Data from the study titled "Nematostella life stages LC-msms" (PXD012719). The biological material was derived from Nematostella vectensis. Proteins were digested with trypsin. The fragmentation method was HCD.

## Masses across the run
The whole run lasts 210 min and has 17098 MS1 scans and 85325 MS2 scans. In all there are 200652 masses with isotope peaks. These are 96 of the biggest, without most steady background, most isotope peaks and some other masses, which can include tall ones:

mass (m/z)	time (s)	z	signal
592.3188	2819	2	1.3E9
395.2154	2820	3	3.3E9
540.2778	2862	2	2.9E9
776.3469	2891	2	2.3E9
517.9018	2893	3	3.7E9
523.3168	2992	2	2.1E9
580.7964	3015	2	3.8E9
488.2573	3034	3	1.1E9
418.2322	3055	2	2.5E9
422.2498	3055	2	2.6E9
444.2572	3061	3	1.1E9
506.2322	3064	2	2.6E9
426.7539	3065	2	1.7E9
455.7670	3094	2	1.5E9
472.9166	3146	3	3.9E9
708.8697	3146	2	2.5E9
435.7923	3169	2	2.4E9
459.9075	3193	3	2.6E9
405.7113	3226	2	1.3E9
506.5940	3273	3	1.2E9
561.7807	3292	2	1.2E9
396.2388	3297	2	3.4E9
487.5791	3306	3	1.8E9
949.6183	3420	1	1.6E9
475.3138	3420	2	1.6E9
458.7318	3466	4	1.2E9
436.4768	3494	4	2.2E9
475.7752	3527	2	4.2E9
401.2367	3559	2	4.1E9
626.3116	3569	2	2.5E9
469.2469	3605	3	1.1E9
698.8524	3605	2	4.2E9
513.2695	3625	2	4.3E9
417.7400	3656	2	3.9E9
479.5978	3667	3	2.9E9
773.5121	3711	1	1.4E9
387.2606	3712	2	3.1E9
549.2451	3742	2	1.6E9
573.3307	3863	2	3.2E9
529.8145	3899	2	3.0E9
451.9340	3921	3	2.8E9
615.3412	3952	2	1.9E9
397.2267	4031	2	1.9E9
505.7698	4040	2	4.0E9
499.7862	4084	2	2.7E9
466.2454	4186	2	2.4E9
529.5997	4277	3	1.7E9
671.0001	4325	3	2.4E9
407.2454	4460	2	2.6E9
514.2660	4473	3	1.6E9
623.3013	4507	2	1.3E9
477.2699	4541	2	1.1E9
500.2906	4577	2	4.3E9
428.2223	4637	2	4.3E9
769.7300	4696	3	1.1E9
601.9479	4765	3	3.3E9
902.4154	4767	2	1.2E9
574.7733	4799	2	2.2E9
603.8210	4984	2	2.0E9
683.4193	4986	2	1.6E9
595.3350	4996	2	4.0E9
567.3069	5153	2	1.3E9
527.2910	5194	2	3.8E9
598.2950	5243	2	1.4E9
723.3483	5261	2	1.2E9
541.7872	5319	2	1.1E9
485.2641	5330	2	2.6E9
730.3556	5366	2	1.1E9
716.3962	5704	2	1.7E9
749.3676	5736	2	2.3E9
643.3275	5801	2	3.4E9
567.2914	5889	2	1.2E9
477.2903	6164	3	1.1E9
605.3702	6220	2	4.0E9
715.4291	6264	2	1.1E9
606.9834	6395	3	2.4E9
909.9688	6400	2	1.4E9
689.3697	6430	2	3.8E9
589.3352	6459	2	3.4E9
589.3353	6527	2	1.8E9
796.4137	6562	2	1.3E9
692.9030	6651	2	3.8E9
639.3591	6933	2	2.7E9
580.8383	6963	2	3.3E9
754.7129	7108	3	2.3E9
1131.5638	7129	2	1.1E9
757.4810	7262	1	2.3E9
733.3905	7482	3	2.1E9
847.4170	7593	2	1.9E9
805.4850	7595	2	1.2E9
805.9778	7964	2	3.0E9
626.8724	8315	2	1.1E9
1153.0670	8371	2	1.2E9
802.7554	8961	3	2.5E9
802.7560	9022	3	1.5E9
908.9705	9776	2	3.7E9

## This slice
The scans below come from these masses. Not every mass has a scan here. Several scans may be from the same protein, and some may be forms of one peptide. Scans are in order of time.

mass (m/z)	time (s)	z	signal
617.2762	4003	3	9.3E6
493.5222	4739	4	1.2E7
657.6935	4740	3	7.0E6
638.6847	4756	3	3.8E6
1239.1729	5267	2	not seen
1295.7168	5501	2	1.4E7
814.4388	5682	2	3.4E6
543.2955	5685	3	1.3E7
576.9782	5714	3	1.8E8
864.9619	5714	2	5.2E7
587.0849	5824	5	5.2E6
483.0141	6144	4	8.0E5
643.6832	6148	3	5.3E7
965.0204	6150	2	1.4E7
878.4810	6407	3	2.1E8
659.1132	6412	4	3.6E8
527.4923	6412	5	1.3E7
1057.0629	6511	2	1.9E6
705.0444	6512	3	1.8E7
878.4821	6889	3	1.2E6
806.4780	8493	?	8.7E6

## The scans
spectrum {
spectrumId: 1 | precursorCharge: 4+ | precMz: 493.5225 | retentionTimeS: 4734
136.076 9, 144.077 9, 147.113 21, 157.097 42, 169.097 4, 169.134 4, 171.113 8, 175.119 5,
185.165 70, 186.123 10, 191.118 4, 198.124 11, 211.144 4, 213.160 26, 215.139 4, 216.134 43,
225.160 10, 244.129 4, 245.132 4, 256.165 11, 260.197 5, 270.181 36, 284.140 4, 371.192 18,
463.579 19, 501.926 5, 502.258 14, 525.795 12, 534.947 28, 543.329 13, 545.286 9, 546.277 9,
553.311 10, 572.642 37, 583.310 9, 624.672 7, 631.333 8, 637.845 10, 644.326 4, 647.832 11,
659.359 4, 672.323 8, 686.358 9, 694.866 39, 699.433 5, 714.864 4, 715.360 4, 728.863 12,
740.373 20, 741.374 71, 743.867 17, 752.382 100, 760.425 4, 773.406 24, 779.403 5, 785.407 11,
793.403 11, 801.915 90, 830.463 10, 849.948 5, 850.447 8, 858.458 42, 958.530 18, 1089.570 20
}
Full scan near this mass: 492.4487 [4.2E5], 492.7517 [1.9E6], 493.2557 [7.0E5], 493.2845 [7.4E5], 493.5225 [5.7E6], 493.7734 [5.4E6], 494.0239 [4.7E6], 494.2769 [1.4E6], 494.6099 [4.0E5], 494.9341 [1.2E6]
Likeliest peptide: VGVLVDNK[Carbamidomethyl]MQMRPWLK
Probability correct: 90%
Assignments: 147.113 is y1; 157.097 is b2; 185.165 is int VL-CO; 213.160 is int VL; 256.165 is b3; 260.197 is y2; 270.181 is int GVL; 284.140 is int PW; 463.579 is y10+++; 501.926 is y11+++; 534.947 is y12+++; 543.329 is y4; 545.286 is y8++; 572.642 is y13+++; 624.672 is y15+++; 637.845 is y9++; 686.358 is y10-NH3++; 694.866 is y10++; 699.433 is y5; 743.867 is y11-NH3++; 752.382 is y11++; 793.403 is y12-NH3++; 801.915 is y12++; 830.463 is y6; 849.948 is y13-NH3++; 850.447 is y13-NH3++ isotope; 858.458 is y13++; 958.530 is y7; 1089.570 is y8

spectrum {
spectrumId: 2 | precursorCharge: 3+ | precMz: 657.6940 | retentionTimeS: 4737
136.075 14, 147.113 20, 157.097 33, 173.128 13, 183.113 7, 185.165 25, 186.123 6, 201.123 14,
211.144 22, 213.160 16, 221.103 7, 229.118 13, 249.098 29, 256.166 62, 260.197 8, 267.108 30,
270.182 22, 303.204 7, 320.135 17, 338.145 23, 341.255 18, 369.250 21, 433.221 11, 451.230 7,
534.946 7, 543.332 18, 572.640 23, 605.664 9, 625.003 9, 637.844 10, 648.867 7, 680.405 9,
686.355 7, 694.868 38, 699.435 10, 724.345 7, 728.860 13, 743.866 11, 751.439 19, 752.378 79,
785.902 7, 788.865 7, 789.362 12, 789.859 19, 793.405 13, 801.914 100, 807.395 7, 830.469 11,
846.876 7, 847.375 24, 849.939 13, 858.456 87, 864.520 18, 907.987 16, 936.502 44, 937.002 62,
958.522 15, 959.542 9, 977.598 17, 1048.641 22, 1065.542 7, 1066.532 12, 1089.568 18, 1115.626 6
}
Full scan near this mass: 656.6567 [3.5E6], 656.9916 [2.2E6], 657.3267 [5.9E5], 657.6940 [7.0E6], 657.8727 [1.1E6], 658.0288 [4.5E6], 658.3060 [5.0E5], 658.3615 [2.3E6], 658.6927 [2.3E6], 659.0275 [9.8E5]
The same neutral mass as scan 1, at another charge and at about the same time. Shared peaks include that scan's y7, y8, y9++, y10++, y11++, y12++, y13++ and y13+++.
Likeliest peptide: VGVLVDNK[Carbamidomethyl]MQMRPWLK
Probability correct: 90%
Assignments: 147.113 is y1; 157.097 is b2; 185.165 is int VL-CO; 213.160 is int VL; 256.166 is b3; 260.197 is y2; 270.182 is int GVL; 341.255 is a4; 369.250 is b4; 543.332 is y4; 572.640 is y13+++; 605.664 is y14+++; 637.844 is y9++; 686.355 is y10-NH3++; 694.868 is y10++; 699.435 is y5; 743.866 is y11-NH3++; 752.378 is y11++; 793.405 is y12-NH3++; 801.914 is y12++; 830.469 is y6; 849.939 is y13-NH3++; 858.456 is y13++; 907.987 is y14++; 936.502 is y15++; 937.002 is y15++ isotope; 958.522 is y7; 1089.568 is y8

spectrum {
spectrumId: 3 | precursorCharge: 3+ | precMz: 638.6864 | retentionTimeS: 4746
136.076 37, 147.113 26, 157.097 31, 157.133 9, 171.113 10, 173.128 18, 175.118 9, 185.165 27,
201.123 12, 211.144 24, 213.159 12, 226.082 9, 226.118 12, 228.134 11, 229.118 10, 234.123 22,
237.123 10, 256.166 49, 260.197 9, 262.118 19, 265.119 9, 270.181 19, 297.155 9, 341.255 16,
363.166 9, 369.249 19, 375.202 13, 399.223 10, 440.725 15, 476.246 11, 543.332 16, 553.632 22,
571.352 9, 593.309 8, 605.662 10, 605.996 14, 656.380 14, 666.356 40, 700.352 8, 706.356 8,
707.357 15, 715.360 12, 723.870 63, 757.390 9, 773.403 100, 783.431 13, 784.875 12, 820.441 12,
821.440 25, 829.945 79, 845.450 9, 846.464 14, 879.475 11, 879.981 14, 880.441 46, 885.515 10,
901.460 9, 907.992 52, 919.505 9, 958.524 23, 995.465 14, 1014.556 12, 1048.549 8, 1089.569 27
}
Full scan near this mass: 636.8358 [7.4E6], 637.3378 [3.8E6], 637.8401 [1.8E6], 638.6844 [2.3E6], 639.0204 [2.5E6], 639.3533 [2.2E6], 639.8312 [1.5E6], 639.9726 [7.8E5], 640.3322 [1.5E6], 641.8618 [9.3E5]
Compared with scan 2, the neutral mass is about 57.02 Da lighter. The peaks in common include scan 2's b2, b3, b4, y1, y2, y4, y7 and y8. Shifted by that mass, divided by the ion's charge: that scan's y10++ to 666.356, y11++ to 723.870, y12++ to 773.403, y13++ to 829.945, y13+++ to 553.632.
Likeliest peptide: VGVLVDNKMQMRPWLK
Probability correct: 99%
Assignments: 147.113 is y1; 157.097 is b2; 185.165 is int VL-CO; 213.159 is int VL; 256.166 is b3; 260.197 is y2; 270.181 is int GVL; 341.255 is a4; 369.249 is b4; 543.332 is y4; 553.632 is y13+++; 605.662 is y15+++; 605.996 is y15+++ isotope; 666.356 is y10++; 715.360 is y11-NH3++; 723.870 is y11++; 773.403 is y12++; 821.440 is y13-NH3++; 829.945 is y13++; 879.475 is y14++; 879.981 is y14++ isotope; 907.992 is y15++; 958.524 is y7; 1089.569 is y8

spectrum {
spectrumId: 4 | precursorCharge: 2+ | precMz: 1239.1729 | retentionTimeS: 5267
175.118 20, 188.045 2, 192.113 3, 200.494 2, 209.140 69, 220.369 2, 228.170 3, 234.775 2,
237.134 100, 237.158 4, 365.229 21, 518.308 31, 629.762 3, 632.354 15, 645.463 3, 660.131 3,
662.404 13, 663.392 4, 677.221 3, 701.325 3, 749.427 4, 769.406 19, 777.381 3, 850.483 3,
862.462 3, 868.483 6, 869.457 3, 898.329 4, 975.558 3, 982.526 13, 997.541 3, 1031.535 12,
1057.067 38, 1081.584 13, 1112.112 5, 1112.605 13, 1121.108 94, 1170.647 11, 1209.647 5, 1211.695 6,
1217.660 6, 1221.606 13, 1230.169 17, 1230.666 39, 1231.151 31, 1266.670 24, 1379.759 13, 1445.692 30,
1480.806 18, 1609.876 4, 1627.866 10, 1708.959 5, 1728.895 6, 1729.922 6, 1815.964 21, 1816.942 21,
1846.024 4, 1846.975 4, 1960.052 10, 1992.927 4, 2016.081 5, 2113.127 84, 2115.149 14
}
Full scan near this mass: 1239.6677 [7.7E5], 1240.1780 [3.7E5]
Likeliest peptide: HVKPSISTFTLGQVNVHNPFVR
Probability correct: 99%
Assignments: 175.118 is y1; 209.140 is a2; 228.170 is int VK; 237.134 is b2; 365.229 is b3; 518.308 is y4; 632.354 is y5; 662.404 is b6; 749.427 is b7; 769.406 is y6; 850.483 is b8; 868.483 is y7; 982.526 is y8; 997.541 is b9; 1057.067 is y19++; 1081.584 is y9; 1112.112 is y20-H2O++; 1112.605 is y20-NH3++; 1121.108 is y20++; 1170.647 is y21++; 1209.647 is y10; 1211.695 is b11; 1230.169 is precursor-H2O++; 1230.666 is precursor-NH3++; 1266.670 is y11; 1379.759 is y12; 1480.806 is y13; 1609.876 is b15; 1627.866 is y14; 1708.959 is b16; 1728.895 is y15; 1815.964 is y16; 1846.024 is b17; 1960.052 is b18; 2016.081 is y18; 2113.127 is y19

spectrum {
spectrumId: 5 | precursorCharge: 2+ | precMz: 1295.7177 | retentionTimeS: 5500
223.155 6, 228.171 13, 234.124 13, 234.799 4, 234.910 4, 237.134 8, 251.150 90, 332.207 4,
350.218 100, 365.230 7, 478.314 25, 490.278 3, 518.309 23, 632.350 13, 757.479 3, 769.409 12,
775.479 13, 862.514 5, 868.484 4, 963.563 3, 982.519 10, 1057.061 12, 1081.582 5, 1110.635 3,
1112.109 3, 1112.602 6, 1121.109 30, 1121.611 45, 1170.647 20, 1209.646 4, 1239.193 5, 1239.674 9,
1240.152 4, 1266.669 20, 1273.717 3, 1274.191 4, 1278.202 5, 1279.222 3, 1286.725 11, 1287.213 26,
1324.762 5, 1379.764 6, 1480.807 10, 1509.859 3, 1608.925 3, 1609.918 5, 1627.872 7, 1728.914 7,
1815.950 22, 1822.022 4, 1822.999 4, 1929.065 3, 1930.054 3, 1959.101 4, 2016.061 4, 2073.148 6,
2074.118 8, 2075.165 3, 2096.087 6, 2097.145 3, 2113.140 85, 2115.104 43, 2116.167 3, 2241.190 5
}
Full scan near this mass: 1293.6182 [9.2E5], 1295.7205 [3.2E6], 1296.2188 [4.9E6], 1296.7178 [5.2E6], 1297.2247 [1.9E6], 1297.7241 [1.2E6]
Against scan 4, this peptide measures about 113.09 Da heavier. The peaks in common include scan 4's y14, y15, y16, y18, y19, y19++, y20++ and y21++. Moved by the same mass: scan 4's b2 to 350.218 (b3 here), b3 to 478.314 (b4 here), b6 to 775.479 (b7 here), b7 to 862.514 (b8 here), b8 to 963.563 (b9 here).
Likeliest peptide: LHVKPSISTFTLGQVNVHNPFVR
Probability correct: 99%
Assignments: 223.155 is a2; 228.171 is int VK; 237.134 is int HV; 251.150 is b2; 332.207 is b3-H2O; 350.218 is b3; 365.230 is int HVK; 478.314 is b4; 518.309 is y4; 632.350 is y5; 757.479 is b7-H2O; 769.409 is y6; 775.479 is b7; 862.514 is b8; 868.484 is y7; 963.563 is b9; 982.519 is y8; 1057.061 is y19++; 1081.582 is y9; 1110.635 is b10; 1112.109 is y20-H2O++; 1112.602 is y20-NH3++; 1121.109 is y20++; 1121.611 is y20++ isotope; 1170.647 is y21++; 1209.646 is y10; 1266.669 is y11; 1286.725 is precursor-H2O++; 1287.213 is precursor-NH3++; 1324.762 is b12; 1379.764 is y12; 1480.807 is y13; 1509.859 is b14; 1608.925 is b15; 1609.918 is b15 isotope; 1627.872 is y14; 1728.914 is y15; 1815.950 is y16; 1822.022 is b17; 1959.101 is b18; 2016.061 is y18; 2073.148 is b19; 2096.087 is y19-NH3; 2113.140 is y19; 2241.190 is y20

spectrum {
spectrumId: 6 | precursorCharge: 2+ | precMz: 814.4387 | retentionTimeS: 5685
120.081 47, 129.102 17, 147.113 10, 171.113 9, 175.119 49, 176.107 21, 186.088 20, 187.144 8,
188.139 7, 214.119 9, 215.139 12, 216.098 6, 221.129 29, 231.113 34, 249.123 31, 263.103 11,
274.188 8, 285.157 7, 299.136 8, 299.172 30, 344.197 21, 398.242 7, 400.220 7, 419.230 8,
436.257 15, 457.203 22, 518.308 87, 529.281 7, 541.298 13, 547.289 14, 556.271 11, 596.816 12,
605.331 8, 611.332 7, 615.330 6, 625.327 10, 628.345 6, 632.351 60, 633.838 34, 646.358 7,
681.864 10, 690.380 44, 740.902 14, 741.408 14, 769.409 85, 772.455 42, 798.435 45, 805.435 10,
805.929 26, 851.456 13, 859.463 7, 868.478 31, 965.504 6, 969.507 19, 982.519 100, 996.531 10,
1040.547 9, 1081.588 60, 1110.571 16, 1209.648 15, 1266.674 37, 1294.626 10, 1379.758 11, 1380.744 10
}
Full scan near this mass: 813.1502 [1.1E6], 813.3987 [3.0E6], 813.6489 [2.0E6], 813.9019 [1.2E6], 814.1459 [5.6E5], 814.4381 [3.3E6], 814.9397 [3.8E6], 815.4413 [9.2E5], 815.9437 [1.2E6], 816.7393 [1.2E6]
Relative to scan 4, this peptide measures about 849.47 Da lighter. Shared peaks include scan 4's y5, y6, y7, y8, y9, y10, y11 and y12. Moved by the same mass: scan 4's b18 to 1110.571 (b10 here).
Likeliest peptide: FTLGQVNVHNPFVR
Probability correct: 99%
Assignments: 120.081 is immonium F; 171.113 is int LG; 175.119 is y1; 186.088 is int GQ; 187.144 is int TL-CO; 214.119 is int VN; 215.139 is int TL; 221.129 is a2; 231.113 is b2-H2O; 249.123 is b2; 274.188 is y2; 285.157 is int GQV; 299.172 is int LGQ; 344.197 is b3-H2O; 398.242 is int LGQV; 400.220 is int TLGQ; 419.230 is b4; 518.308 is y4; 529.281 is b5-H2O; 541.298 is y9++; 547.289 is b5; 596.816 is y10-NH3++; 605.331 is y10++; 615.330 is y5-NH3; 625.327 is y11-NH3++; 628.345 is b6-H2O; 632.351 is y5; 633.838 is y11++; 646.358 is b6; 681.864 is y12-NH3++; 690.380 is y12++; 740.902 is y13++; 741.408 is y13++ isotope; 769.409 is y6; 805.435 is precursor-H2O++; 805.929 is precursor-NH3++; 851.456 is y7-NH3; 859.463 is b8; 868.478 is y7; 965.504 is y8-NH3; 982.519 is y8; 996.531 is b9; 1081.588 is y9; 1110.571 is b10; 1209.648 is y10; 1266.674 is y11; 1379.758 is y12

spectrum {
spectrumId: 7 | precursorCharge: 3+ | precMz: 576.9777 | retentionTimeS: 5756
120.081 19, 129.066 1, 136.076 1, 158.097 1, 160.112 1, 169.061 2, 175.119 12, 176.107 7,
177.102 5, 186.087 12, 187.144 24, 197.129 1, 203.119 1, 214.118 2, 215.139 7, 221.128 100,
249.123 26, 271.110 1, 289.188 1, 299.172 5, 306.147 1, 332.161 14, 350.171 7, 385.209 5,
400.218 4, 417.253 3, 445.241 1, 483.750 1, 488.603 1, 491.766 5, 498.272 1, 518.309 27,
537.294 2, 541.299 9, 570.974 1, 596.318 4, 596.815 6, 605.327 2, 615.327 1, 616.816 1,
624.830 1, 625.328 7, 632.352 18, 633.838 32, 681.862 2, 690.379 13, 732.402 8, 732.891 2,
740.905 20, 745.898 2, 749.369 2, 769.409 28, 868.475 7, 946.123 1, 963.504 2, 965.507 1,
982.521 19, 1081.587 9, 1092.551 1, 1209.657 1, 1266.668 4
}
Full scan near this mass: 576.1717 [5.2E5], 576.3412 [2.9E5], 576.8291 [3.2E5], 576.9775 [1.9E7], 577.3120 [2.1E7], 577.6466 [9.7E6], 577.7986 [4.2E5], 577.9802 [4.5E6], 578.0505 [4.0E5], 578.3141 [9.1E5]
Relative to scan 6, the neutral mass is about 101.05 Da heavier. The peaks in common include that scan's y9, y9++, y10, y10++, y11, y11++, y12++ and y13++. Moved by the same mass: that scan's b2 to 350.171 (b3 here).
Likeliest peptide: TFTLGQVNVHNPFVR
Probability correct: 99%
Assignments: 120.081 is immonium F; 175.119 is y1; 186.087 is int GQ; 187.144 is int TL-CO; 197.129 is int TL-H2O; 214.118 is int VN; 215.139 is int TL; 221.128 is a2; 249.123 is b2; 299.172 is int LGQ; 332.161 is b3-H2O; 350.171 is b3; 385.209 is y6++; 400.218 is int TLGQ; 445.241 is b4-H2O; 491.766 is y8++; 518.309 is y4; 541.299 is y9++; 570.974 is precursor-H2O+++; 596.815 is y10-NH3++; 605.327 is y10++; 615.327 is y5-NH3; 625.328 is y11-NH3++; 632.352 is y5; 633.838 is y11++; 681.862 is y12-NH3++; 690.379 is y12++; 740.905 is y13++; 769.409 is y6; 868.475 is y7; 982.521 is y8; 1081.587 is y9; 1209.657 is y10; 1266.668 is y11

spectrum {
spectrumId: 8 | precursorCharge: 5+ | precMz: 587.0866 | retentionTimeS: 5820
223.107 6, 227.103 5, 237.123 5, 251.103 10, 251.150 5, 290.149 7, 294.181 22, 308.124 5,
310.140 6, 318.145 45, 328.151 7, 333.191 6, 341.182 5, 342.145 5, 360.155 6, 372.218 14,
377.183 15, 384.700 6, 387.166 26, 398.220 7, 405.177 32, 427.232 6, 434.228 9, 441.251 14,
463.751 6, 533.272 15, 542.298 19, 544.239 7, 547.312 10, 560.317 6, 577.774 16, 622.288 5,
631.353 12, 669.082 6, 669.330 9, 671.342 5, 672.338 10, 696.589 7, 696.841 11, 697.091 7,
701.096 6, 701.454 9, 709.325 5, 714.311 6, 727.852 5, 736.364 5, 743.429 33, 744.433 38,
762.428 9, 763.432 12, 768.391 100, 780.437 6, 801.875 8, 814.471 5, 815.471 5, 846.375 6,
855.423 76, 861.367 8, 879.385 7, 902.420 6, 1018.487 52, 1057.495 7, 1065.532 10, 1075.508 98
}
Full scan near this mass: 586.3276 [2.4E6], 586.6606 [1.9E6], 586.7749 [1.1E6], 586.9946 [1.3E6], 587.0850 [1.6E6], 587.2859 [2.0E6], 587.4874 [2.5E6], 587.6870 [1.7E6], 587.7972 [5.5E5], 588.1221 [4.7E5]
Likeliest peptide: MQMRPWLK[Carbamidomethyl]IDMDYTPDKQYTWK
Probability correct: 15%
Not ruled out: [Carbamidomethyl]-MQMRPWLKIDMDYTPDKQYTWK, 10%
Assignments (top candidate): 290.149 is y4-H2O++; 333.191 is y2; 427.232 is y6++; 533.272 is y8++; 736.364 is b17+++; 801.875 is b12++; 902.420 is y14++; 1065.532 is y8

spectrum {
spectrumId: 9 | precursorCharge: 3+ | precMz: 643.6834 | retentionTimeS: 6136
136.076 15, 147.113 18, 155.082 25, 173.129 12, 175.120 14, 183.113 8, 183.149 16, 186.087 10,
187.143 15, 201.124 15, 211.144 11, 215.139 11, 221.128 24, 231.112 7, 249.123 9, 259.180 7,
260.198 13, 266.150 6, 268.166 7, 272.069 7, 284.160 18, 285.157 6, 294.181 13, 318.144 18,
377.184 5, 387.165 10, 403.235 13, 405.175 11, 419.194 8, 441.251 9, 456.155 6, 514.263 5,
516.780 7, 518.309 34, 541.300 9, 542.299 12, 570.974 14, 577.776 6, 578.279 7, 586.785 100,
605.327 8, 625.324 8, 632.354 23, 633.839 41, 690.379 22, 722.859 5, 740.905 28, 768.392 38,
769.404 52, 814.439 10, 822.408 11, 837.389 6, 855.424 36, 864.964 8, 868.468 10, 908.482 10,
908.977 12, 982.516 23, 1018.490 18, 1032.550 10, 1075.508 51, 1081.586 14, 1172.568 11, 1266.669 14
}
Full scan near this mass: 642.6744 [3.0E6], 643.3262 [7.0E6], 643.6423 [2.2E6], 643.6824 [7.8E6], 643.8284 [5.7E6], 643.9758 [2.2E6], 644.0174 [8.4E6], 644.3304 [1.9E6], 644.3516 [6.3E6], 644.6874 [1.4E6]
Compared with scan 7, this peptide measures about 200.12 Da heavier. Recurring here: that scan's y8, y9, y9++, y10++, y11, y11++, y12++ and y13++.
Likeliest peptide: ISTFTLGQVNVHNPFVR
Probability correct: 99%
Assignments: 173.129 is a2; 175.120 is y1; 183.113 is b2-H2O; 201.124 is b2; 284.160 is b3-H2O; 285.157 is int GQV; 518.309 is y4; 541.300 is y9++; 605.327 is y10++; 625.324 is y11-NH3++; 632.354 is y5; 633.839 is y11++; 690.379 is y12++; 740.905 is y13++; 769.404 is y6; 814.439 is y14++; 864.964 is y15++; 868.468 is y7; 908.482 is y16++; 908.977 is y16++ isotope; 982.516 is y8; 1081.586 is y9; 1266.669 is y11

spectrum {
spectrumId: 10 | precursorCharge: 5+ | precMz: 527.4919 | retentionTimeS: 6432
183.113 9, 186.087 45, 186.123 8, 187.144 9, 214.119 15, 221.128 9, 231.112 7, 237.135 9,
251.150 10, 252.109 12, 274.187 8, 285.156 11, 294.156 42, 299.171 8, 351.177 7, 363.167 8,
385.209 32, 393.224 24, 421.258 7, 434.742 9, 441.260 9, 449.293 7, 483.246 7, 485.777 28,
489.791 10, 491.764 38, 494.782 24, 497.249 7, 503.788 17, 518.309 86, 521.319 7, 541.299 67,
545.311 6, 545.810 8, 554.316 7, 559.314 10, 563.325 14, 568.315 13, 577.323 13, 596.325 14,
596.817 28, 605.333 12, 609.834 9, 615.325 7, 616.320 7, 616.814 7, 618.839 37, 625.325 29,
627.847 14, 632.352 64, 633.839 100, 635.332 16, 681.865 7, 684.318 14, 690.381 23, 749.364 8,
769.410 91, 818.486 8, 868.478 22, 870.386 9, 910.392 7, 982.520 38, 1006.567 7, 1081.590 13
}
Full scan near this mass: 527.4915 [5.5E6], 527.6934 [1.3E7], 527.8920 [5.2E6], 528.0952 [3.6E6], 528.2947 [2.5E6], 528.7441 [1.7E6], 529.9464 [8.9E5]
Against scan 5, this peptide measures about 43.00 Da heavier. Shared peaks include that scan's y4, y5, y6, y7, y8 and y9. Shifted by that mass: that scan's b2 to 294.156, b3 to 393.224, b4 to 521.319, b7 to 818.486, b9 to 1006.567.
Likeliest peptide: [Carbamyl]-LHVKPSISTFTLGQVNVHNPFVR
Probability correct: 90%
Assignments: 186.087 is int GQ; 186.123 is int VN-CO; 214.119 is int VN; 237.135 is int HV; 252.109 is int HN; 274.187 is y2; 285.156 is int GQV; 294.156 is b2; 299.171 is int LGQ; 351.177 is int NVH; 385.209 is y6++; 393.224 is b3; 421.258 is y3; 434.742 is y7++; 483.246 is y8-NH3++; 491.764 is y8++; 494.782 is b9-H2O++; 503.788 is b9++; 518.309 is y4; 521.319 is b4; 541.299 is y9++; 568.315 is b10-H2O++; 577.323 is b10++; 596.817 is y10-NH3++; 605.333 is y10++; 615.325 is y5-NH3; 618.839 is b11-H2O++; 625.325 is y11-NH3++; 627.847 is b11++; 632.352 is y5; 633.839 is y11++; 681.865 is y12-NH3++; 690.381 is y12++; 769.410 is y6; 818.486 is b7; 868.478 is y7; 982.520 is y8; 1006.567 is b9; 1081.590 is y9

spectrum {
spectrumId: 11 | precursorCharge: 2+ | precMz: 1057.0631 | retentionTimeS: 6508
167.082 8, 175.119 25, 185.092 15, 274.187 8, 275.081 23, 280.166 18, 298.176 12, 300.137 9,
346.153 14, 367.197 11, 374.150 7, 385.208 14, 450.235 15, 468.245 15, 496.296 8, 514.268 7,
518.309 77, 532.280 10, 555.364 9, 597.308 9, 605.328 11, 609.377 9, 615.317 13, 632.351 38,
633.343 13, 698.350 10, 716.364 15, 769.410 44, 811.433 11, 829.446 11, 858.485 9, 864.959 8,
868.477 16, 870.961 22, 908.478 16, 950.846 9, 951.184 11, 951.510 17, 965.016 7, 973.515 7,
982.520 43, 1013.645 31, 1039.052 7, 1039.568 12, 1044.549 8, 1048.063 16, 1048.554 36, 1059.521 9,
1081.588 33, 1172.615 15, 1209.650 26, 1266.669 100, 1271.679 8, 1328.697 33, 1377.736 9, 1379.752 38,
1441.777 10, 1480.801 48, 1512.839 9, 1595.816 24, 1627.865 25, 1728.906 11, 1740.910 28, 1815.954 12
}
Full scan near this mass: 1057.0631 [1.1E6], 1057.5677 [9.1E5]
Compared with scan 9, this peptide measures about 184.08 Da heavier. Recurring here: scan 9's y6, y7, y8, y9, y10++, y11, y15++ and y16++. Shifted by that mass: scan 9's b2 to 385.208 (b4 here).
Likeliest peptide: PSISTFTLGQVNVHNPFVR
Probability correct: 99%
Assignments: 167.082 is b2-H2O; 175.119 is y1; 185.092 is b2; 274.187 is y2; 280.166 is b3-H2O; 298.176 is b3; 367.197 is b4-H2O; 385.208 is b4; 468.245 is b5-H2O; 518.309 is y4; 605.328 is y10++; 615.317 is b6-H2O; 632.351 is y5; 716.364 is b7-H2O; 769.410 is y6; 829.446 is b8-H2O; 864.959 is y15++; 868.477 is y7; 908.478 is y16++; 965.016 is y17++; 982.520 is y8; 1048.063 is precursor-H2O++; 1048.554 is precursor-NH3++; 1081.588 is y9; 1209.650 is y10; 1266.669 is y11; 1379.752 is y12; 1480.801 is y13; 1595.816 is b15; 1627.865 is y14; 1728.906 is y15; 1815.954 is y16

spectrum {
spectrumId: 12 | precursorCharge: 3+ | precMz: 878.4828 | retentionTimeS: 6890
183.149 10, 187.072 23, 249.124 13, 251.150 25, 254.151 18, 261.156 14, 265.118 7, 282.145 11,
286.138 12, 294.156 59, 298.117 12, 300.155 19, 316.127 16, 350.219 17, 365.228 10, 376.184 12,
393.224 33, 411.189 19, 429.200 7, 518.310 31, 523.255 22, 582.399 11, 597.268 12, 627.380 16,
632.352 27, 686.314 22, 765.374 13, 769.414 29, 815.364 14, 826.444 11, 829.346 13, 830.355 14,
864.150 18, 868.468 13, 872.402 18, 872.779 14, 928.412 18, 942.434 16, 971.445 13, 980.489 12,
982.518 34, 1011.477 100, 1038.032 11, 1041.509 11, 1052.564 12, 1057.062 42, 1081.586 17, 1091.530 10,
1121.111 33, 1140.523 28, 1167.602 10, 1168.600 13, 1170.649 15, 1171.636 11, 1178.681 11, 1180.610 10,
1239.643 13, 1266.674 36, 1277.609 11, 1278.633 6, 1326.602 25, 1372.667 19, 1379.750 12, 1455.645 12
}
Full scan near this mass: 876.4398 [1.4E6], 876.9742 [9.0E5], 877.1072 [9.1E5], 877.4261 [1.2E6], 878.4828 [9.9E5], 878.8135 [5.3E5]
Same neutral mass as scan 10, at another charge, but 8 min later. Recurring here: scan 10's b2, b3, y4, y5, y6, y7, y8 and y9.
Likeliest peptide: [Carbamyl]-LHVKPSISTFTLGQVNVHNPFVR
Probability correct: 80%
Assignments: 294.156 is b2; 365.228 is a3; 393.224 is b3; 518.310 is y4; 632.352 is y5; 769.414 is y6; 868.468 is y7; 982.518 is y8; 1057.062 is y19++; 1081.586 is y9; 1121.111 is y20++; 1170.649 is y21++; 1171.636 is b21-H2O++; 1180.610 is b21++; 1266.674 is y11; 1379.750 is y12

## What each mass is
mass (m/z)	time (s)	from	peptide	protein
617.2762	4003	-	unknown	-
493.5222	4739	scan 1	VGVLVDNK[Carbamidomethyl]MQMRPWLK	Vitellogenin (A7S177)
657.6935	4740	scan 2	VGVLVDNK[Carbamidomethyl]MQMRPWLK	Vitellogenin (A7S177)
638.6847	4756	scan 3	VGVLVDNKMQMRPWLK	Vitellogenin (A7S177)
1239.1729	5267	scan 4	HVKPSISTFTLGQVNVHNPFVR	Vitellogenin (A7S177)
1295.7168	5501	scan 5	LHVKPSISTFTLGQVNVHNPFVR	Vitellogenin (A7S177)
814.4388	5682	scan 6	FTLGQVNVHNPFVR	Vitellogenin (A7S177)
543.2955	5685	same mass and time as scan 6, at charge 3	FTLGQVNVHNPFVR	Vitellogenin (A7S177)
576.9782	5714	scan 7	TFTLGQVNVHNPFVR	Vitellogenin (A7S177)
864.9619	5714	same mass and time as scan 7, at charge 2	TFTLGQVNVHNPFVR	Vitellogenin (A7S177)
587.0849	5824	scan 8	MQMRPWLK[Carbamidomethyl]IDMDYTPDKQYTWK (only a guess)	Vitellogenin (A7S177), if the peptide is right
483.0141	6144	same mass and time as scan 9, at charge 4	ISTFTLGQVNVHNPFVR	Vitellogenin (A7S177)
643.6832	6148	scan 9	ISTFTLGQVNVHNPFVR	Vitellogenin (A7S177)
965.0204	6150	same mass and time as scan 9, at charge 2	ISTFTLGQVNVHNPFVR	Vitellogenin (A7S177)
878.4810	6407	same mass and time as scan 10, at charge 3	[Carbamyl]-LHVKPSISTFTLGQVNVHNPFVR	Vitellogenin (A7S177)
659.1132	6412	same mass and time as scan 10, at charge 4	[Carbamyl]-LHVKPSISTFTLGQVNVHNPFVR	Vitellogenin (A7S177)
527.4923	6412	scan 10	[Carbamyl]-LHVKPSISTFTLGQVNVHNPFVR	Vitellogenin (A7S177)
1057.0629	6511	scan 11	PSISTFTLGQVNVHNPFVR	Vitellogenin (A7S177)
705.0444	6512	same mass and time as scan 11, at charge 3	PSISTFTLGQVNVHNPFVR	Vitellogenin (A7S177)
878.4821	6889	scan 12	[Carbamyl]-LHVKPSISTFTLGQVNVHNPFVR (uncertain)	Vitellogenin (A7S177), if the peptide is right
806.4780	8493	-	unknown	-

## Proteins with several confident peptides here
- Scans 1, 2, 3, 4, 5, 6, 7, 9, 10 and 11: 7 peptides of Vitellogenin (NEMVEDRAFT_v1g205229, A7S177). These scans cover residues 956-994 of its 1488 residues. Scans 8 and 12 may belong here too.